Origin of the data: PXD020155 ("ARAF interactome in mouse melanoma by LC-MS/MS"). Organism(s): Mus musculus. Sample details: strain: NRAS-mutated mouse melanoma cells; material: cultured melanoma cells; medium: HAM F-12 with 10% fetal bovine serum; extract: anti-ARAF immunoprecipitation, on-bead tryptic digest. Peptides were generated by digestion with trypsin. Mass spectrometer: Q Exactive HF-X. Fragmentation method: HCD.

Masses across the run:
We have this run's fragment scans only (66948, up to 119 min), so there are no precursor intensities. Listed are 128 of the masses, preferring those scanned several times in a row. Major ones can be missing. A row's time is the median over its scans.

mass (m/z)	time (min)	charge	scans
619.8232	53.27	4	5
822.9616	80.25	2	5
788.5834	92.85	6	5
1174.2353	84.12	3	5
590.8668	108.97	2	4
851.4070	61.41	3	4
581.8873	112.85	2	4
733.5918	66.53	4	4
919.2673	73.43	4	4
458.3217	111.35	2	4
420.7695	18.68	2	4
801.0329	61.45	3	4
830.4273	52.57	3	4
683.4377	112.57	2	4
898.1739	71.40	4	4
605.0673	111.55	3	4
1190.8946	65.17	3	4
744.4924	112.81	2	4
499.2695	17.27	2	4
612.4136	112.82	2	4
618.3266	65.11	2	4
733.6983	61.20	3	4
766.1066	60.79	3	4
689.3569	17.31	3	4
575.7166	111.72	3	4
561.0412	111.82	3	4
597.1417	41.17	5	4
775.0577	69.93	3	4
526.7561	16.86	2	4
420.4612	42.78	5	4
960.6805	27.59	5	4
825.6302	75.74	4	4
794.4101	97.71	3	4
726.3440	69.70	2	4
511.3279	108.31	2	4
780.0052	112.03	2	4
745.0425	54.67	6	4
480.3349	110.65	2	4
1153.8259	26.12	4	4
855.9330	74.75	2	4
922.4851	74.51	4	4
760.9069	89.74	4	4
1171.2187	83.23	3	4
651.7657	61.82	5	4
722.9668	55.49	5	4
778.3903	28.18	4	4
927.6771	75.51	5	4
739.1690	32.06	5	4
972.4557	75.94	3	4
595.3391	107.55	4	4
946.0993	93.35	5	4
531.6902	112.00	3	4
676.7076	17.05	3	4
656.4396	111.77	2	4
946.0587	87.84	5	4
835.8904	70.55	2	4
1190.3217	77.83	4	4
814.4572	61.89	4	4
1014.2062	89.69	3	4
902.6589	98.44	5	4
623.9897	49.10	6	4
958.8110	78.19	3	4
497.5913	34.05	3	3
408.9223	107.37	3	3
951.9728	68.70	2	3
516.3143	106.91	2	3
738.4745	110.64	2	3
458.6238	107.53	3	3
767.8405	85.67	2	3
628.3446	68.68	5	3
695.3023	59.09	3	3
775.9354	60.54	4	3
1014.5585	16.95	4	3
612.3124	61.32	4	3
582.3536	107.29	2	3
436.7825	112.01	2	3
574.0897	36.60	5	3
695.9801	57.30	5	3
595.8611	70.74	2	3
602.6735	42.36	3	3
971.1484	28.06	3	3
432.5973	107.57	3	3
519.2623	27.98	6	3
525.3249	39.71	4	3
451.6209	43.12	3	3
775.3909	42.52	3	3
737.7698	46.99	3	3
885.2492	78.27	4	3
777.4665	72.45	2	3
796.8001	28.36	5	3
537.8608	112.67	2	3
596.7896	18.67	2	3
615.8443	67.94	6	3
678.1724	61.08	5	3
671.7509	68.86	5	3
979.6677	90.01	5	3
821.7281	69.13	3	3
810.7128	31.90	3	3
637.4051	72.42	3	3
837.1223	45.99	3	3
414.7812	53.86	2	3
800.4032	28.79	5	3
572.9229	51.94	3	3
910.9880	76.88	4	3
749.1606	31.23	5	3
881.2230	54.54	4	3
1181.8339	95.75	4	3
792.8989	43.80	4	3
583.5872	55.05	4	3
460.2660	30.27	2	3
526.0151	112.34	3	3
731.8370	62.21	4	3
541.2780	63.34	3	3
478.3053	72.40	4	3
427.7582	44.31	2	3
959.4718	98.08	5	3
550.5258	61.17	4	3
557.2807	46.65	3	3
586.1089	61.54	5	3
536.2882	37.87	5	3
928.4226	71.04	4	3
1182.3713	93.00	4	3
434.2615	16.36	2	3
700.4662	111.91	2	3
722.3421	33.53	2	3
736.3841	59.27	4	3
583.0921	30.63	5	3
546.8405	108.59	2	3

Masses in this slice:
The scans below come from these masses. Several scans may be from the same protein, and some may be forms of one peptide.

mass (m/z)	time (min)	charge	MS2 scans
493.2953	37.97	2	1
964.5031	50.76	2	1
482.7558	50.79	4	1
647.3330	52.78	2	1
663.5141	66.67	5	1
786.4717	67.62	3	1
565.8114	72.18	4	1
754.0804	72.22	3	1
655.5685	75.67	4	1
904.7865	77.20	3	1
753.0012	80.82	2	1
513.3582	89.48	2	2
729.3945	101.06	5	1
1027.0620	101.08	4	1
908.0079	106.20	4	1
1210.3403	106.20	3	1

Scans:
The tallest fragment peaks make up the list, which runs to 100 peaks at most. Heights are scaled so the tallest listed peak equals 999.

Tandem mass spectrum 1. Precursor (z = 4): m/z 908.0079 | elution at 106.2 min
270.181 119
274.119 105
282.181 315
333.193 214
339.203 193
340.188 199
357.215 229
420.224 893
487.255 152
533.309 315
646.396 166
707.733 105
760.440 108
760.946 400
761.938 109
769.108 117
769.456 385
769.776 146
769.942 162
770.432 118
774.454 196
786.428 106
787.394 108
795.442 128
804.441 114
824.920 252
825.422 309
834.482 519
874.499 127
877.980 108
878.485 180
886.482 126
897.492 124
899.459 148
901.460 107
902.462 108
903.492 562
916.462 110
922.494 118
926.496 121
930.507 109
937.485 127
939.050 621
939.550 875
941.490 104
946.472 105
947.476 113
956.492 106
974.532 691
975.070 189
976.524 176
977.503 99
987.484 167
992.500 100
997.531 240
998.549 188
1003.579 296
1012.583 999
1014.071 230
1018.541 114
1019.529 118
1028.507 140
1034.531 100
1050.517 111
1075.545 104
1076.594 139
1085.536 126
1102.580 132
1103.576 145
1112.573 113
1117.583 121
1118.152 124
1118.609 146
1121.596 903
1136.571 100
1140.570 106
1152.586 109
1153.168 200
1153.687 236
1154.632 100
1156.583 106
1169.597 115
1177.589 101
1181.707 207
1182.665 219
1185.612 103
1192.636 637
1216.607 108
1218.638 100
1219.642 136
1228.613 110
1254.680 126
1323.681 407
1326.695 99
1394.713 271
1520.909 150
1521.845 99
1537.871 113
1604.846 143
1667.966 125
Match: LGVSPPPGAVLVLHSLPLEFPLAMAFAEQLLSWK at M+1 (0.99)
Annotated peaks:
y2: 333.193
y3: 420.224
y4: 533.309
y5: 646.396
y6: 774.454
y7: 903.492
y8: 974.532
y9: 1121.596
y10: 1192.636
y11: 1323.681
y12: 1394.713
y14: 1604.846
y17²⁺: 997.531
y19²⁺: 1102.580
b3: 270.181
b4: 357.215
b16²⁺: 769.456
b19²⁺: 939.050
b20²⁺: 1012.583
b23²⁺: 1153.168
y9-H2O: 1103.576
b4-H2O: 339.203
b20-H2O²⁺: 1003.579
int SW: 274.119
int PLA: 282.181
int PLE: 340.188
int PLEF: 487.255
b19²⁺ isotope: 939.550

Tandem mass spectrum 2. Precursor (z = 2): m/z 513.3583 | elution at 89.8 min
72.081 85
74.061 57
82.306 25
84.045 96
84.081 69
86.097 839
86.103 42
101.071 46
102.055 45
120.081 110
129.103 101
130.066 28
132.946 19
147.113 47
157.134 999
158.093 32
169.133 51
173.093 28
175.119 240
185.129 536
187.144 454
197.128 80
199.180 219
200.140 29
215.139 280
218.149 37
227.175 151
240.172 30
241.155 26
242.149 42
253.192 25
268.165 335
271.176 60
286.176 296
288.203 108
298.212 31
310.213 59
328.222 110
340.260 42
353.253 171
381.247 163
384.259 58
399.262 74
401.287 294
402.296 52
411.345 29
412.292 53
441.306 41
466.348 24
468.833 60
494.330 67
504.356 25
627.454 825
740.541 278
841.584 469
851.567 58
Match: ALTLLIILR (0.99)
Annotated peaks:
y1: 175.119
y2: 288.203
y3: 401.287
y5: 627.454
y6: 740.541
y7: 841.584
b2: 185.129
b3: 286.176
b4: 399.262
y1-NH3: 158.093
y2-NH3: 271.176
y3-NH3: 384.259
y7-H2O²⁺: 412.292
y8-H2O²⁺: 468.833
b3-H2O: 268.165
b4-H2O: 381.247
b5-H2O: 494.330
a2: 157.134
p-H2O²⁺: 504.356
int LT-CO: 187.144
int LT-H2O: 197.128
int LL-CO: 199.180
int LT: 215.139
int LL: 227.175
int LTL-H2O: 310.213
int LTL: 328.222
int LLI: 340.260
int LTLL: 441.306
imm T: 74.061
imm L/I: 86.097

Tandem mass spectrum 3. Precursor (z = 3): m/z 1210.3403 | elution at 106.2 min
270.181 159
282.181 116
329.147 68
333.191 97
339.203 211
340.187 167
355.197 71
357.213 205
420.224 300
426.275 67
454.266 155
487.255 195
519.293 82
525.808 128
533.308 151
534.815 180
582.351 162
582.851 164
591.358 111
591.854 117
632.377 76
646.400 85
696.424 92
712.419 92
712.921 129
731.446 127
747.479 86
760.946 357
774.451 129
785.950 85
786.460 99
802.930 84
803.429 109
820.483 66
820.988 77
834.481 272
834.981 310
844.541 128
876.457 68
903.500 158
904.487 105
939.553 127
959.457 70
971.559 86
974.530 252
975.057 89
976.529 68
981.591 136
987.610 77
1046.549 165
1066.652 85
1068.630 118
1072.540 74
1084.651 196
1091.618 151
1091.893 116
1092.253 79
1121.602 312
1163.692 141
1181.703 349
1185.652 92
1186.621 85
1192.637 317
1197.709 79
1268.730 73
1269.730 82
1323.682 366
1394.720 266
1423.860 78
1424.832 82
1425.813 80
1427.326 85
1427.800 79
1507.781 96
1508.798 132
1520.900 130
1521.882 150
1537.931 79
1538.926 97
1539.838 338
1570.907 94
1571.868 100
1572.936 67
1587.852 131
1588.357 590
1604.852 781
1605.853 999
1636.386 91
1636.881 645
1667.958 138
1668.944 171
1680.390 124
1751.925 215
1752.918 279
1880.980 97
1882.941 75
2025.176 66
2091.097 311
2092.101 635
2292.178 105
Match: LGVSPPPGAVLVLHSLPLEFPLAMAFAEQLLSWK at M+1 (0.99)
Annotated peaks:
y2: 333.191
y3: 420.224
y4: 533.308
y5: 646.400
y6: 774.451
y7: 903.500
y8: 974.530
y9: 1121.602
y10: 1192.637
y11: 1323.682
y12: 1394.720
y13: 1507.781
y14: 1604.852
y14²⁺: 802.930
y15: 1751.925
y15²⁺: 876.457
y16: 1880.980
y18: 2091.097
y29²⁺: 1587.852
y30²⁺: 1636.386
b3: 270.181
b4: 357.213
b5: 454.266
b15: 1424.832
b15²⁺: 712.921
b16: 1537.931
b28²⁺: 1427.800
b4-H2O: 339.203
b30-NH3²⁺: 1539.838
int PLA: 282.181
int AEQ: 329.147
int PLE: 340.187
int PLEF: 487.255
int PPPGAV: 519.293
y14²⁺ isotope: 803.429
b16 isotope: 1538.926
y29²⁺ isotope: 1588.357
y14 isotope: 1605.853
y30²⁺ isotope: 1636.881
y15 isotope: 1752.918
y18 isotope: 2092.101

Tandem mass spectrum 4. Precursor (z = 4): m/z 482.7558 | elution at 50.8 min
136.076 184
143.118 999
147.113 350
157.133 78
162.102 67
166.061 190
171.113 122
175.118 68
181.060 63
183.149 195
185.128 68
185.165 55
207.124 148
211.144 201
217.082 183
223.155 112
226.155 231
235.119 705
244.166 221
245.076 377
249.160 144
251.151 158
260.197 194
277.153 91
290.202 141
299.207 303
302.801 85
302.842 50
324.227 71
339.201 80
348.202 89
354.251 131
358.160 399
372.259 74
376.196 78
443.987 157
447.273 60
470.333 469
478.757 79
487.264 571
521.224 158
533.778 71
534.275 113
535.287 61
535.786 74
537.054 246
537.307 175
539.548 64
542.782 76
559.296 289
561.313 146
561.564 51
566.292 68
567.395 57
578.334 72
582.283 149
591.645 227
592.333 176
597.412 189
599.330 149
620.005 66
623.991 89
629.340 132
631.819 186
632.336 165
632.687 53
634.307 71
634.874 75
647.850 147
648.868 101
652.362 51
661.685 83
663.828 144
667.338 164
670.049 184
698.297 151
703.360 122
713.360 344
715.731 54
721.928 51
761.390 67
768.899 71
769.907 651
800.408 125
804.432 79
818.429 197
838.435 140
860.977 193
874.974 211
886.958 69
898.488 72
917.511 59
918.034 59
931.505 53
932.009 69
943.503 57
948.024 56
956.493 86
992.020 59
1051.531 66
Match: DEIYIPLQDEDPKKPK (0.99)
Annotated peaks:
y1: 147.113
y2: 244.166
y3: 372.259
y5: 597.412
y5²⁺: 299.207
y8: 956.493
y8²⁺: 478.757
y9²⁺: 542.782
y10²⁺: 599.330
y11²⁺: 647.850
b2: 245.076
b3: 358.160
b4: 521.224
b5: 634.307
y2-H2O: 226.155
y3-H2O: 354.251
y6-NH3²⁺: 348.202
y9-H2O²⁺: 533.778
y9-NH3²⁺: 534.275
a2: 217.082
int IPL: 324.227
int PLQ: 339.201
int PLQDED: 698.297
imm Y: 136.076

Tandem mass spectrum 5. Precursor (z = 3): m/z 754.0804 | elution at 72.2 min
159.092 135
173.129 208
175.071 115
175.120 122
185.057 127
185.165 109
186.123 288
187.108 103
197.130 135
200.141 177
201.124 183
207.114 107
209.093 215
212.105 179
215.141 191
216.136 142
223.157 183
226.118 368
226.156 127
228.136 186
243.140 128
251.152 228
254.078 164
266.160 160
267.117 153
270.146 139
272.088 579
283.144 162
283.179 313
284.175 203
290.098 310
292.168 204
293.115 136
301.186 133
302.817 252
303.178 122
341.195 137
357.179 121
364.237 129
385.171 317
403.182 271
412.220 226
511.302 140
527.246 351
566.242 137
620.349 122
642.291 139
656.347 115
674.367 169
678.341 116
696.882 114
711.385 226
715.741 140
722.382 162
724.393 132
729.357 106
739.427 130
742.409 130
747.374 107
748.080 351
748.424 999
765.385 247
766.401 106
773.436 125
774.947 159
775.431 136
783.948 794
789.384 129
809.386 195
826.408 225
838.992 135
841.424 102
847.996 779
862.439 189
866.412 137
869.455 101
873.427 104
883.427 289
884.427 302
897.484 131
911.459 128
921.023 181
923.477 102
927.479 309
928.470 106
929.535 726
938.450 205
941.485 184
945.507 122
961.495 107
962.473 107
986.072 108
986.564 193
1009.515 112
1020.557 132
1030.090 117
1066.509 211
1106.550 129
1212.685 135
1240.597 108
Match: DSSLYKAPWARVLVYGLGHK (0.99)
Annotated peaks:
y2: 284.175
y3: 341.195
y5: 511.302
y6: 674.367
y7: 773.436
y13²⁺: 748.424
y14²⁺: 783.948
y15²⁺: 847.996
y16²⁺: 929.535
y17²⁺: 986.072
y19³⁺: 715.741
b3: 290.098
b4: 403.182
b5: 566.242
b7: 765.385
b8: 862.439
y14-NH3²⁺: 775.431
y16-NH3²⁺: 921.023
b2-H2O: 185.057
b3-H2O: 272.088
b4-H2O: 385.171
b7-H2O: 747.374
a2: 175.071
p-H2O³⁺: 748.080
int GLG: 228.136
imm W: 159.092

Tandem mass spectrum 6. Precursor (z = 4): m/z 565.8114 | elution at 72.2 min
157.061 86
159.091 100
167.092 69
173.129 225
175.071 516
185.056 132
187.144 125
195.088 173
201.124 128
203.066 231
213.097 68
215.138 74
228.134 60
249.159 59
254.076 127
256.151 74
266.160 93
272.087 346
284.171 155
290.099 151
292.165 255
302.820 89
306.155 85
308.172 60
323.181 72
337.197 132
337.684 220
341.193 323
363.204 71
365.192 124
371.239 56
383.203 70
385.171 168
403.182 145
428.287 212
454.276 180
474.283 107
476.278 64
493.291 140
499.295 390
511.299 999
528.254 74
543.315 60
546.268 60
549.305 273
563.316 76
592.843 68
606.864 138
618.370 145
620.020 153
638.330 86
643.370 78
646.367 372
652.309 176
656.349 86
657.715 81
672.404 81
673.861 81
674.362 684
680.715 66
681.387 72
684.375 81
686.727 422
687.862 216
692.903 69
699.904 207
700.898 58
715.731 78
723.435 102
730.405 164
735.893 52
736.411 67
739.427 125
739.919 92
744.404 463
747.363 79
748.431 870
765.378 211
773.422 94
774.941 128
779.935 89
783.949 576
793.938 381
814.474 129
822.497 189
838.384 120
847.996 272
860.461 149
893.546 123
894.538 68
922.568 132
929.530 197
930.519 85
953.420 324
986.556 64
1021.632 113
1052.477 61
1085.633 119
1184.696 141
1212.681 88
Same neutral mass as scan 5, in a different charge state and at about the same time. Recurring here: scan 5's y3, y5, y6, y13²⁺, y14²⁺, y15²⁺, y16²⁺ and y19³⁺.
Match: DSSLYKAPWARVLVYGLGHK (0.99)
Annotated peaks:
y2: 284.171
y3: 341.193
y4: 454.276
y5: 511.299
y5²⁺: 256.151
y6: 674.362
y6²⁺: 337.684
y9²⁺: 493.291
y11²⁺: 606.864
y12²⁺: 699.904
y13²⁺: 748.431
y14²⁺: 783.949
y15²⁺: 847.996
y16²⁺: 929.530
y16³⁺: 620.020
y17³⁺: 657.715
y18³⁺: 686.727
y19³⁺: 715.731
b2: 203.066
b3: 290.099
b4: 403.182
b7: 765.378
b11²⁺: 638.330
b12²⁺: 687.862
b13²⁺: 744.404
b14²⁺: 793.938
y2-H2O: 266.160
y3-H2O: 323.181
y13-NH3²⁺: 739.919
b2-H2O: 185.056
b3-H2O: 272.087
b4-H2O: 385.171
b7-H2O: 747.363
b13-NH3²⁺: 735.893
a2: 175.071
int GH-CO: 167.092
int SL-CO: 173.129
int GH: 195.088
int SL: 201.124
int GLG: 228.134
int YK: 292.165
int LGH: 308.172
int YKA: 363.204
int GLGH: 365.192
imm W: 159.091

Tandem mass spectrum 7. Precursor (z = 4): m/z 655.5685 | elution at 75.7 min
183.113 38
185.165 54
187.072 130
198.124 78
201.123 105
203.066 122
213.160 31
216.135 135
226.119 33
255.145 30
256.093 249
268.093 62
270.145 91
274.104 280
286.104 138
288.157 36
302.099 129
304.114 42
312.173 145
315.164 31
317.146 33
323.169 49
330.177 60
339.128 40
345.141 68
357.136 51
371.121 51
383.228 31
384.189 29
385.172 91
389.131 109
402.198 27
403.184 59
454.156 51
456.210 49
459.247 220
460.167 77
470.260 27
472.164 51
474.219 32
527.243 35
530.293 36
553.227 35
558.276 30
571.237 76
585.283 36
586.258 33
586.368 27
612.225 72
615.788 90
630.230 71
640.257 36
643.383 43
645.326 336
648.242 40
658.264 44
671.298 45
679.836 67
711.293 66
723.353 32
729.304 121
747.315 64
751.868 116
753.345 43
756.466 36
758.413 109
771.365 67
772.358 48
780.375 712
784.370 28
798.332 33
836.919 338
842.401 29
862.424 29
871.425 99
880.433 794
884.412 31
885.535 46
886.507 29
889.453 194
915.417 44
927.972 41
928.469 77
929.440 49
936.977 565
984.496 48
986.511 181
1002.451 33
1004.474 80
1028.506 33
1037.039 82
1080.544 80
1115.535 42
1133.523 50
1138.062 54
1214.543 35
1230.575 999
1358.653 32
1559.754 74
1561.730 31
Match: ASDADSTVLSIGGSKPEDMLWFHR (0.99)
Annotated peaks:
y2: 312.173
y3: 459.247
y4: 645.326
y4²⁺: 323.169
y5: 758.413
y6: 889.453
y7: 1004.474
y8: 1133.523
y9: 1230.575
y9²⁺: 615.788
y10: 1358.653
y10²⁺: 679.836
y11²⁺: 723.353
y12²⁺: 751.868
y13: 1559.754
y13²⁺: 780.375
y14²⁺: 836.919
y14³⁺: 558.276
y15²⁺: 880.433
y16²⁺: 936.977
y17²⁺: 986.511
y18²⁺: 1037.039
y19²⁺: 1080.544
y20²⁺: 1138.062
b3: 274.104
b4: 345.141
b5: 460.167
b7: 648.242
b8: 747.315
y13-H2O²⁺: 771.365
y15-H2O²⁺: 871.425
y16-H2O²⁺: 927.972
y16-NH3²⁺: 928.469
b3-H2O: 256.093
b7-H2O: 630.230
b8-H2O: 729.304
b9-H2O: 842.401
a4: 317.146
int TV-H2O: 183.113
int VL-CO: 185.165
int DA: 187.072
int SK-H2O: 198.124
int TV: 201.123
int SD: 203.066
int VL: 213.160
int SK: 216.135
int STV-H2O: 270.145
int DST-H2O: 286.104
int STV: 288.157
int DAD: 302.099
int DST: 304.114
int SIGG: 315.164
int GGSK: 330.177
int SDAD: 389.131
int DSTV: 403.184
int PEDML: 586.258

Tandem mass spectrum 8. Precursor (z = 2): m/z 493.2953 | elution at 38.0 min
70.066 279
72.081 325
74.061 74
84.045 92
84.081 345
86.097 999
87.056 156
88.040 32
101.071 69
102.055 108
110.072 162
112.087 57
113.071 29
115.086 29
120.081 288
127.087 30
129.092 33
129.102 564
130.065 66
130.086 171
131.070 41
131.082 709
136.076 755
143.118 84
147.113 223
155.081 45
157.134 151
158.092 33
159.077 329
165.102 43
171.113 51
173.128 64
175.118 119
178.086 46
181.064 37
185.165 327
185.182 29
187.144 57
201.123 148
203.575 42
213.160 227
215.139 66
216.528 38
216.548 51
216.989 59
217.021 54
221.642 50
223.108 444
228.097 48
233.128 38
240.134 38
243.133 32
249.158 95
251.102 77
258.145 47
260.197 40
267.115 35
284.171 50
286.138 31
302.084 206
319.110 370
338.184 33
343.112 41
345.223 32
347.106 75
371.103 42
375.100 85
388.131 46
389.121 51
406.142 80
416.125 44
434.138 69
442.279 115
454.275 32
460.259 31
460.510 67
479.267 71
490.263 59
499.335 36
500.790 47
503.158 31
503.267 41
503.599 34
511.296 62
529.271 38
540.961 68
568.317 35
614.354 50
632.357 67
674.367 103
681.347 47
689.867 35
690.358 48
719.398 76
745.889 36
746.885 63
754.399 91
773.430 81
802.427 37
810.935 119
Relative to scan 6, the neutral mass is about 1274.64 Da lighter. Recurring here: scan 6's y2, y4, y5 and y6.
Match: VLVYGLGHK (0.99)
Annotated peaks:
y1: 147.113
y2: 284.171
y4: 454.275
y5: 511.296
y6: 674.367
y7: 773.430
b2: 213.160
y1-H2O: 129.102
y1-NH3: 130.086
a2: 185.165
imm V: 72.081
imm K-NH3: 84.081
imm L/I: 86.097
imm H: 110.072
imm Y: 136.076

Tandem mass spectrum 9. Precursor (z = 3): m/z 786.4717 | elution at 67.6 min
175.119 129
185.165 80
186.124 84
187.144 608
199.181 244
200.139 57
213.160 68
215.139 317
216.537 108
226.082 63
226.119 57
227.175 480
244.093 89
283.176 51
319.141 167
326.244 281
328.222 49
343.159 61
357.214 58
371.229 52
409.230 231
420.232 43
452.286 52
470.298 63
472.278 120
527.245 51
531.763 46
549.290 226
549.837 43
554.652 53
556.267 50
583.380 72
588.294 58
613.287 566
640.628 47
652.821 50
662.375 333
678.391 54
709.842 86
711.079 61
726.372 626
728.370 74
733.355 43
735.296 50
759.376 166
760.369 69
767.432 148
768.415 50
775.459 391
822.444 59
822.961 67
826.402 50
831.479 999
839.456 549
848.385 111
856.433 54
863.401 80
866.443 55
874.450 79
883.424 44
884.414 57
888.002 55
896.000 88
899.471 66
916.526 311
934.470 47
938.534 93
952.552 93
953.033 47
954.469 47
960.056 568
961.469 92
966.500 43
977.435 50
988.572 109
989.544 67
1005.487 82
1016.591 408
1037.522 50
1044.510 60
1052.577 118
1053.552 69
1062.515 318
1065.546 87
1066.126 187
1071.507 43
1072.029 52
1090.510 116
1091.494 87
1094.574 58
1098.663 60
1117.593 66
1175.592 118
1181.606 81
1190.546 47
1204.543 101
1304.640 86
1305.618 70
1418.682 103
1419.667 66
Match: LLVISGIPTHLDEAVVRGAIRK (0.90)
Annotated peaks:
y10: 1098.663
y10²⁺: 549.837
y15²⁺: 831.479
y16²⁺: 888.002
y17²⁺: 916.526
y18²⁺: 960.056
y19²⁺: 1016.591
y20²⁺: 1066.126
y20³⁺: 711.079
b2: 227.175
b3: 326.244
b6: 583.380
y3-NH3²⁺: 200.139
y15-NH3²⁺: 822.961
a2: 199.181
int VISG: 357.214
int ISGI: 371.229
Probable second peptide in the scan: TIIDKSSEMGIENVILGM(+15.99)PHR, 3+, precursor 786.07. Ions: y1 175.119, b2 215.139, b3 328.222, y3 409.230, y4 556.267, y5 613.287, y6 726.372, y7 839.456, b8 874.450, b9 1005.487, b10 1062.515, b11 1175.592, y10 1181.606, b12 1304.640, b13 1418.682

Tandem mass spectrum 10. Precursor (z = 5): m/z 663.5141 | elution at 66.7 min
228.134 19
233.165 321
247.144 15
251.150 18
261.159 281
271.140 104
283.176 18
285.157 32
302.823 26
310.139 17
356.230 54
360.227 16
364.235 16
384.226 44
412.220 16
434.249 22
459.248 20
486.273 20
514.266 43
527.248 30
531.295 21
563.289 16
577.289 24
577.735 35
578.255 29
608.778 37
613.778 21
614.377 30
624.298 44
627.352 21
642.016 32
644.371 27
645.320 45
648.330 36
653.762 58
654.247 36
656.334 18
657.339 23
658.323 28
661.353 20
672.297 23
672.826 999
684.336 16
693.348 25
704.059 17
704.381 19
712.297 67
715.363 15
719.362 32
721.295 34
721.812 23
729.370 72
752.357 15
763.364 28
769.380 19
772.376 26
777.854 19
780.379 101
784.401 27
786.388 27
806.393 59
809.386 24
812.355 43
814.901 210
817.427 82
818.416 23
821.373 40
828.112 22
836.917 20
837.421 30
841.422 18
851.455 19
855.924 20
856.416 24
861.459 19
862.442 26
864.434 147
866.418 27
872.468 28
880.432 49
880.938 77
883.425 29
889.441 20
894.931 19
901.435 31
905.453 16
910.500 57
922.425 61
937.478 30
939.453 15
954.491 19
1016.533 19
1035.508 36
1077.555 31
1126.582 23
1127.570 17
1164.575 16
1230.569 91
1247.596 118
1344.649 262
Match: RQSSRAS(+79.97)DADSTVLSIGGSKPEDMLWFHR (0.25) / RQS(+79.97)SRASDADSTVLSIGGSKPEDMLWFHR (0.20) / RQSS(+79.97)RASDADSTVLSIGGSKPEDMLWFHR (0.20) / RQSSRASDADS(+79.97)TVLSIGGSKPEDMLWFHR (0.10)
Annotated peaks, taking the likeliest candidate:
y3: 459.248
y4: 645.320
y6: 889.441
y9: 1230.569
y13²⁺: 780.379
y14²⁺: 836.917
y15²⁺: 880.432
b10²⁺: 577.735
b13²⁺: 721.295
b14²⁺: 777.854
b15²⁺: 821.373
y21-H2O²⁺: 1164.575
b13-H2O²⁺: 712.297
b15-H3PO4²⁺: 772.376
b15-H2O²⁺: 812.355
y14²⁺ isotope: 837.421
y15²⁺ isotope: 880.938

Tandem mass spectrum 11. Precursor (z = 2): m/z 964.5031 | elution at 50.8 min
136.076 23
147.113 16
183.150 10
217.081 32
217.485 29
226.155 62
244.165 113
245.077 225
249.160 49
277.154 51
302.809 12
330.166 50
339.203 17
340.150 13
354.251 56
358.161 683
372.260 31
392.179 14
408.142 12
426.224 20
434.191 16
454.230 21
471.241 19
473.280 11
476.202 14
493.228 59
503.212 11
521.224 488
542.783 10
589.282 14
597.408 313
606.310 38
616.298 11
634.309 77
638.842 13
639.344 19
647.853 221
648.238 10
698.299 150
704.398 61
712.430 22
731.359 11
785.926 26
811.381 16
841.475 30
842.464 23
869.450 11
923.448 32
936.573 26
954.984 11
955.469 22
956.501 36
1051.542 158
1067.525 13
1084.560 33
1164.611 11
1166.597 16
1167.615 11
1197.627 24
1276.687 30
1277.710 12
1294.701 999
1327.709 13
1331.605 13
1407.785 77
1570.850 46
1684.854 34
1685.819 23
The same neutral mass as scan 4, in a different charge state and at about the same time. Shared peaks include that scan's b5, y1, y2, y3, y5, y8, y9²⁺ and y11²⁺.
Match: DEIYIPLQDEDPKKPK (0.99)
Annotated peaks:
y1: 147.113
y2: 244.165
y3: 372.260
y5: 597.408
y6: 712.430
y7: 841.475
y8: 956.501
y9: 1084.560
y9²⁺: 542.783
y11: 1294.701
y11²⁺: 647.853
y12: 1407.785
y12²⁺: 704.398
y13: 1570.850
y13²⁺: 785.926
y14²⁺: 842.464
b2: 245.077
b3: 358.161
b4: 521.224
b5: 634.309
b6: 731.359
b11: 1331.605
b14: 1684.854
y2-H2O: 226.155
y3-H2O: 354.251
y9-NH3: 1067.525
y11-H2O: 1276.687
y11-H2O²⁺: 638.842
y11-NH3²⁺: 639.344
b3-H2O: 340.150
b4-H2O: 503.212
b5-H2O: 616.298
b8-NH3: 955.469
a2: 217.081
a3: 330.166
a4: 493.228
a5: 606.310
int IY-CO: 249.160
int IY: 277.154
int PLQ: 339.203
int PLQD: 454.230
int PLQDED: 698.299
imm Y: 136.076

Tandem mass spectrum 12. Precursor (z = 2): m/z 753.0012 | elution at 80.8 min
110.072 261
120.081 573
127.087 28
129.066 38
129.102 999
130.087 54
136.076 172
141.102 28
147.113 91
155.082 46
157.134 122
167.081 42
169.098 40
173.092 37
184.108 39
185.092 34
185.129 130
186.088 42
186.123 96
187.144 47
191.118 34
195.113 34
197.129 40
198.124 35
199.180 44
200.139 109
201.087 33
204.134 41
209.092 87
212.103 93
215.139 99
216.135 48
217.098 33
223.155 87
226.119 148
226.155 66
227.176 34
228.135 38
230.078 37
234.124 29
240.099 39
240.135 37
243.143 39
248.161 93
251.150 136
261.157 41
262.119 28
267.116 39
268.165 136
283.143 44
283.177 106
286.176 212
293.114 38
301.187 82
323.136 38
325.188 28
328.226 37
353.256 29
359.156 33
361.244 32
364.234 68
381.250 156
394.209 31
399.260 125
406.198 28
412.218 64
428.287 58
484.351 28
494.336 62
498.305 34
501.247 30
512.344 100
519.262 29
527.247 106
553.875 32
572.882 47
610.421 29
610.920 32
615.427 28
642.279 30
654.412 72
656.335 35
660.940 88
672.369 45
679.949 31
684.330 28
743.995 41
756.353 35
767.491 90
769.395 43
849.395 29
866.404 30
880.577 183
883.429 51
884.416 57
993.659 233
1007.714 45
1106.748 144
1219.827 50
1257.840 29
Compared with scan 2, this peptide measures about 479.29 Da heavier. Recurring here: scan 2's b2, b3 and b4. Shifted by that mass: scan 2's y1 to 654.412 (y5 here), y2 to 767.491 (y6 here), y3 to 880.577 (y7 here), y5 to 1106.748 (y9 here), y6 to 1219.827 (y10 here).
Match: ALTLLIILRHLTK (0.99)
Annotated peaks:
y1: 147.113
y2: 248.161
y3: 361.244
y4: 498.305
y5: 654.412
y6: 767.491
y7: 880.577
y8: 993.659
y9: 1106.748
y9²⁺: 553.875
y10: 1219.827
y10²⁺: 610.421
y11²⁺: 660.940
b2: 185.129
b3: 286.176
b4: 399.260
b5: 512.344
b9: 1007.714
b10²⁺: 572.882
b11: 1257.840
b12²⁺: 679.949
y1-H2O: 129.102
y1-NH3: 130.087
b3-H2O: 268.165
b4-H2O: 381.250
b5-H2O: 494.336
a2: 157.134
a5: 484.351
p-H2O²⁺: 743.995
int LTL: 328.226
imm H: 110.072
y10²⁺ isotope: 610.920

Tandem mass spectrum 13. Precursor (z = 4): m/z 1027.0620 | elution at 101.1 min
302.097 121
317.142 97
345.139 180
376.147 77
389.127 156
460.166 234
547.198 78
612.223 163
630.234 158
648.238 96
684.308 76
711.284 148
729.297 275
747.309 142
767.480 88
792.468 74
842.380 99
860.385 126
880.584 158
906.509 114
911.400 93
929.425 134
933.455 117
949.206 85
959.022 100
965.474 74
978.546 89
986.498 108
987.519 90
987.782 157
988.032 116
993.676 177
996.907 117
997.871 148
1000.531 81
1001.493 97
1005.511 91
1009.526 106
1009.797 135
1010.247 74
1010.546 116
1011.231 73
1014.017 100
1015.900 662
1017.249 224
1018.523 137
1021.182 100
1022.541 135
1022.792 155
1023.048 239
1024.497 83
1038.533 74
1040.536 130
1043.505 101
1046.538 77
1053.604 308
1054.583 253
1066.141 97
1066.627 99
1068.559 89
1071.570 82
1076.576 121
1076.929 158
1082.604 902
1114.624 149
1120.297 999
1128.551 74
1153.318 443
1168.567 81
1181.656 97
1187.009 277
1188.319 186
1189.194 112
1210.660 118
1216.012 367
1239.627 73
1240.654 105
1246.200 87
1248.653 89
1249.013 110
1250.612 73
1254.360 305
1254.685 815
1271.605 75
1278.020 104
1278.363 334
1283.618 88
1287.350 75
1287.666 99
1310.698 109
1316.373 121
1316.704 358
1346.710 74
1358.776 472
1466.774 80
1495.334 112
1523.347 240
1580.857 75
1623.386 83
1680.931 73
Relative to scan 7, this peptide measures about 1485.97 Da heavier. Recurring here: that scan's b4, b5, b7 and b8. Shifted by that mass, divided by the ion's charge: scan 7's y4²⁺ to 1066.141 (y17²⁺ here), y9²⁺ to 1358.776 (y22²⁺ here), y13²⁺ to 1523.347 (y26²⁺ here), y14³⁺ to 1053.604 (y27³⁺ here), y15²⁺ to 1623.386 (y28²⁺ here).
Match: ASDADSTVLSIGGSKPEDMLWFHRALTLLIILRHLTK (0.90)
Annotated peaks:
y6: 767.480
y7: 880.584
y17²⁺: 1066.141
y19³⁺: 792.468
y22²⁺: 1358.776
y25³⁺: 996.907
y26²⁺: 1523.347
y26³⁺: 1015.900
y27³⁺: 1053.604
y28²⁺: 1623.386
y28³⁺: 1082.604
y29³⁺: 1120.297
y30³⁺: 1153.318
y31³⁺: 1187.009
y32³⁺: 1216.012
y33³⁺: 1254.360
y34³⁺: 1278.020
y35³⁺: 1316.373
b4: 345.139
b5: 460.166
b6: 547.198
b7: 648.238
b8: 747.309
b9: 860.385
b34³⁺: 1249.013
b7-H2O: 630.234
b8-H2O: 729.297
b9-H2O: 842.380
b10-H2O: 929.425
a4: 317.142
p-H2O⁴⁺: 1022.541
p-NH3⁴⁺: 1022.792
int DAD: 302.097
int SDAD: 389.127
p-NH3⁴⁺ isotope: 1023.048
y33³⁺ isotope: 1254.685
y34³⁺ isotope: 1278.363
y35³⁺ isotope: 1316.704

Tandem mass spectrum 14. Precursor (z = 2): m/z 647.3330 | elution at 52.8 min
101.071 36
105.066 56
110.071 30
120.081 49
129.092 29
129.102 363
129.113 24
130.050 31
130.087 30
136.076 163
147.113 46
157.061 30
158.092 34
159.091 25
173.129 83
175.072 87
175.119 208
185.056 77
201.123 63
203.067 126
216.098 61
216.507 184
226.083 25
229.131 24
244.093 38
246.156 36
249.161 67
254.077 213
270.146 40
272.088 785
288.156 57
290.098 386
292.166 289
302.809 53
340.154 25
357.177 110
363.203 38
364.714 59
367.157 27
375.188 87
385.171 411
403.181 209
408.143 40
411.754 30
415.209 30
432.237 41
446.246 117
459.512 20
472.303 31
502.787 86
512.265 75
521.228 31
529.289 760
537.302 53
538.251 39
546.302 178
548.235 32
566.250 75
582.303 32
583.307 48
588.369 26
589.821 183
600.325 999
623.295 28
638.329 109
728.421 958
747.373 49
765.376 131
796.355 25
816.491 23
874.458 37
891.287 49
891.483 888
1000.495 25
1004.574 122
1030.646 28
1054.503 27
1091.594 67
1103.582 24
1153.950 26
Compared with scan 6, this peptide measures about 966.57 Da lighter. The peaks in common include that scan's b2, b3, b4 and b7. Moved by the same mass, divided by the ion's charge: that scan's y15²⁺ to 364.714 (y6²⁺ here), y16²⁺ to 446.246 (y7²⁺ here).
Match: DSSLYKAPWAR (0.99)
Annotated peaks:
y1: 175.119
y2: 246.156
y3: 432.237
y4: 529.289
y5: 600.325
y6: 728.421
y6²⁺: 364.714
y7: 891.483
y7²⁺: 446.246
y8: 1004.574
y8²⁺: 502.787
y9: 1091.594
y9²⁺: 546.302
y10²⁺: 589.821
b2: 203.067
b3: 290.098
b4: 403.181
b5: 566.250
b7: 765.376
y1-NH3: 158.092
y2-NH3: 229.131
y3-NH3: 415.209
y4-NH3: 512.265
y7-NH3: 874.458
y9-H2O²⁺: 537.302
b2-H2O: 185.056
b3-H2O: 272.088
b4-H2O: 385.171
b5-H2O: 548.235
b7-H2O: 747.373
a2: 175.072
a4: 375.188
a5: 538.251
p-H2O²⁺: 638.329
int SL-CO: 173.129
int SL: 201.123
int SSL-H2O: 270.146
int SSL: 288.156
int YK: 292.166
int YKA: 363.203
imm R: 129.113
imm Y: 136.076
imm W: 159.091

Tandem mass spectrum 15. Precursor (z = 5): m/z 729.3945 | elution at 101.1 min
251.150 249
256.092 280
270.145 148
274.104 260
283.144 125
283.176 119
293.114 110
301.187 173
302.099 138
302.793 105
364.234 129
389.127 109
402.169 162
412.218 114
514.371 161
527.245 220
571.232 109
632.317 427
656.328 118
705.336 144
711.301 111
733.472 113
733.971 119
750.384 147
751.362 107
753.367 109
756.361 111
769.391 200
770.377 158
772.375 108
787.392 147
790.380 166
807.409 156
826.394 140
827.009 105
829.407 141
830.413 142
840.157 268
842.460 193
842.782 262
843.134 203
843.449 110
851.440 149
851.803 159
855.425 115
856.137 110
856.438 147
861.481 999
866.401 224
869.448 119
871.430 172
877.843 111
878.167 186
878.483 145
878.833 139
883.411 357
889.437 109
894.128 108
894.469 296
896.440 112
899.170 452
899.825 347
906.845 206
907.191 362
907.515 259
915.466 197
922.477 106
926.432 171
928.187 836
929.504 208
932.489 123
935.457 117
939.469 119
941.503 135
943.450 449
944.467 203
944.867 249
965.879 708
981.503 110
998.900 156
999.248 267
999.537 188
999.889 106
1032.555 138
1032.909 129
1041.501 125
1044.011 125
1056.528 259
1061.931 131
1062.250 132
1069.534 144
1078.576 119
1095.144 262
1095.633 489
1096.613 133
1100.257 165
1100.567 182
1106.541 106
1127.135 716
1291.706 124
Match: ASDADSTVLSIGGSKPEDM(+15.99)LWFHRALTLLIILR at M+1 (0.60)
Annotated peaks:
y4: 514.371
y12²⁺: 733.472
y18²⁺: 1127.135
y22²⁺: 1291.706
y22³⁺: 861.481
y23³⁺: 899.170
y24³⁺: 928.187
y25³⁺: 965.879
y26³⁺: 998.900
b3: 274.104
b3-H2O: 256.092
int DAD: 302.099
y12²⁺ isotope: 733.971

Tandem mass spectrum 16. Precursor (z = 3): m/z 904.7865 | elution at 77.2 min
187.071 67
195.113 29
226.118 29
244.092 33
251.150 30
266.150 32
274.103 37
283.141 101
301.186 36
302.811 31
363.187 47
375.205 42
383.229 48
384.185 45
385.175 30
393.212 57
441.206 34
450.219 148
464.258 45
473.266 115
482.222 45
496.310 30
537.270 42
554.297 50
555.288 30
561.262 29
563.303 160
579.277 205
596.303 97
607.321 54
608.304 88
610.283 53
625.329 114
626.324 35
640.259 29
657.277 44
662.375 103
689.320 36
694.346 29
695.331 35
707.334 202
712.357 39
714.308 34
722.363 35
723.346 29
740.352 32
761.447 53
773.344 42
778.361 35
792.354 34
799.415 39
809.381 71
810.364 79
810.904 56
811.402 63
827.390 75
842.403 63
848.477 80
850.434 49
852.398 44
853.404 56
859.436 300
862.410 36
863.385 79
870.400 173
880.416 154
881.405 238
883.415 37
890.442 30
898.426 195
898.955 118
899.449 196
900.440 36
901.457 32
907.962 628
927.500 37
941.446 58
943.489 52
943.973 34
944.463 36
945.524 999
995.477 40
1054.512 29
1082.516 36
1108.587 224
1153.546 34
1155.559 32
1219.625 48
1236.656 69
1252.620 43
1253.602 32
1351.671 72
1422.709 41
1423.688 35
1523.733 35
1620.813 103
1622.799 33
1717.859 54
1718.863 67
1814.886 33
Match: DASPANTGLAPPPTADQYPSVVLSTDK (0.99)
Annotated peaks:
y3: 363.187
y4: 450.219
y5: 563.303
y6: 662.375
y7: 761.447
y8: 848.477
y9: 945.524
y9²⁺: 473.266
y10: 1108.587
y11: 1236.656
y12: 1351.671
y13: 1422.709
y15: 1620.813
y15²⁺: 810.904
y16: 1717.859
y16²⁺: 859.436
y17²⁺: 907.962
y18²⁺: 943.489
b2: 187.071
b3: 274.103
b7: 657.277
b8: 714.308
b9: 827.390
b10: 898.426
b11: 995.477
y9-H2O²⁺: 464.258
y11-NH3: 1219.625
y16-H2O²⁺: 850.434
y17-H2O²⁺: 898.955
y17-NH3²⁺: 899.449
b7-NH3: 640.259
b9-H2O: 809.381
b9-NH3: 810.364
b10-H2O: 880.416
b10-NH3: 881.405
int PP: 195.113
int DQ: 244.092
int APP: 266.150
int PAN: 283.141
int PSVV: 383.229
int PANT: 384.185
int PTAD: 385.175
int PPPT: 393.212
int PANTG: 441.206
int PPTAD: 482.222
int PSVVL: 496.310
int PPPTAD: 579.277
int PPTADQ: 610.283
y15²⁺ isotope: 811.402
y16 isotope: 1718.863

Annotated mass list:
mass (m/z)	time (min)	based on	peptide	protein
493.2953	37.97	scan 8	VLVYGLGHK	Hectd4
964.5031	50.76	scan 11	DEIYIPLQDEDPKKPK	Hectd4
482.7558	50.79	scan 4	DEIYIPLQDEDPKKPK	Hectd4
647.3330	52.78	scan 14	DSSLYKAPWAR	Hectd4
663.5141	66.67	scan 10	RQSSRAS(+79.97)DADSTVLSIGGSKPEDMLWFHR (only a guess)	Hectd4, if the peptide is right
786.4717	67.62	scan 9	LLVISGIPTHLDEAVVRGAIRK	Hectd4
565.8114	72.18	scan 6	DSSLYKAPWARVLVYGLGHK	Hectd4
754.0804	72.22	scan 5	DSSLYKAPWARVLVYGLGHK	Hectd4
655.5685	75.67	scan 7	ASDADSTVLSIGGSKPEDMLWFHR	Hectd4
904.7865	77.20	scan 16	DASPANTGLAPPPTADQYPSVVLSTDK	Hectd4
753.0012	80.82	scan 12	ALTLLIILRHLTK	Hectd4
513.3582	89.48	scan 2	ALTLLIILR	Hectd4
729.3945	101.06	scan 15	ASDADSTVLSIGGSKPEDM(+15.99)LWFHRALTLLIILR at M+1 (uncertain)	Hectd4, if the peptide is right
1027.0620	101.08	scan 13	ASDADSTVLSIGGSKPEDMLWFHRALTLLIILRHLTK	Hectd4
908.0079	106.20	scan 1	LGVSPPPGAVLVLHSLPLEFPLAMAFAEQLLSWK at M+1	Hectd4
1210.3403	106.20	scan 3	LGVSPPPGAVLVLHSLPLEFPLAMAFAEQLLSWK at M+1	Hectd4

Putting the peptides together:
- Scans 1, 2, 3, 4, 5, 6, 7, 8, 9, 11, 12, 13, 14 and 16: 11 peptides of HECT domain E3 ubiquitin protein ligase 4 (Hectd4, E9Q2E4). These scans cover residues 3030-3049, 3067-3093, 3098-3131, 3334-3370, 3399-3420 and 3431-3446 of its 4418 residues. Scans 10 and 15 may belong here too.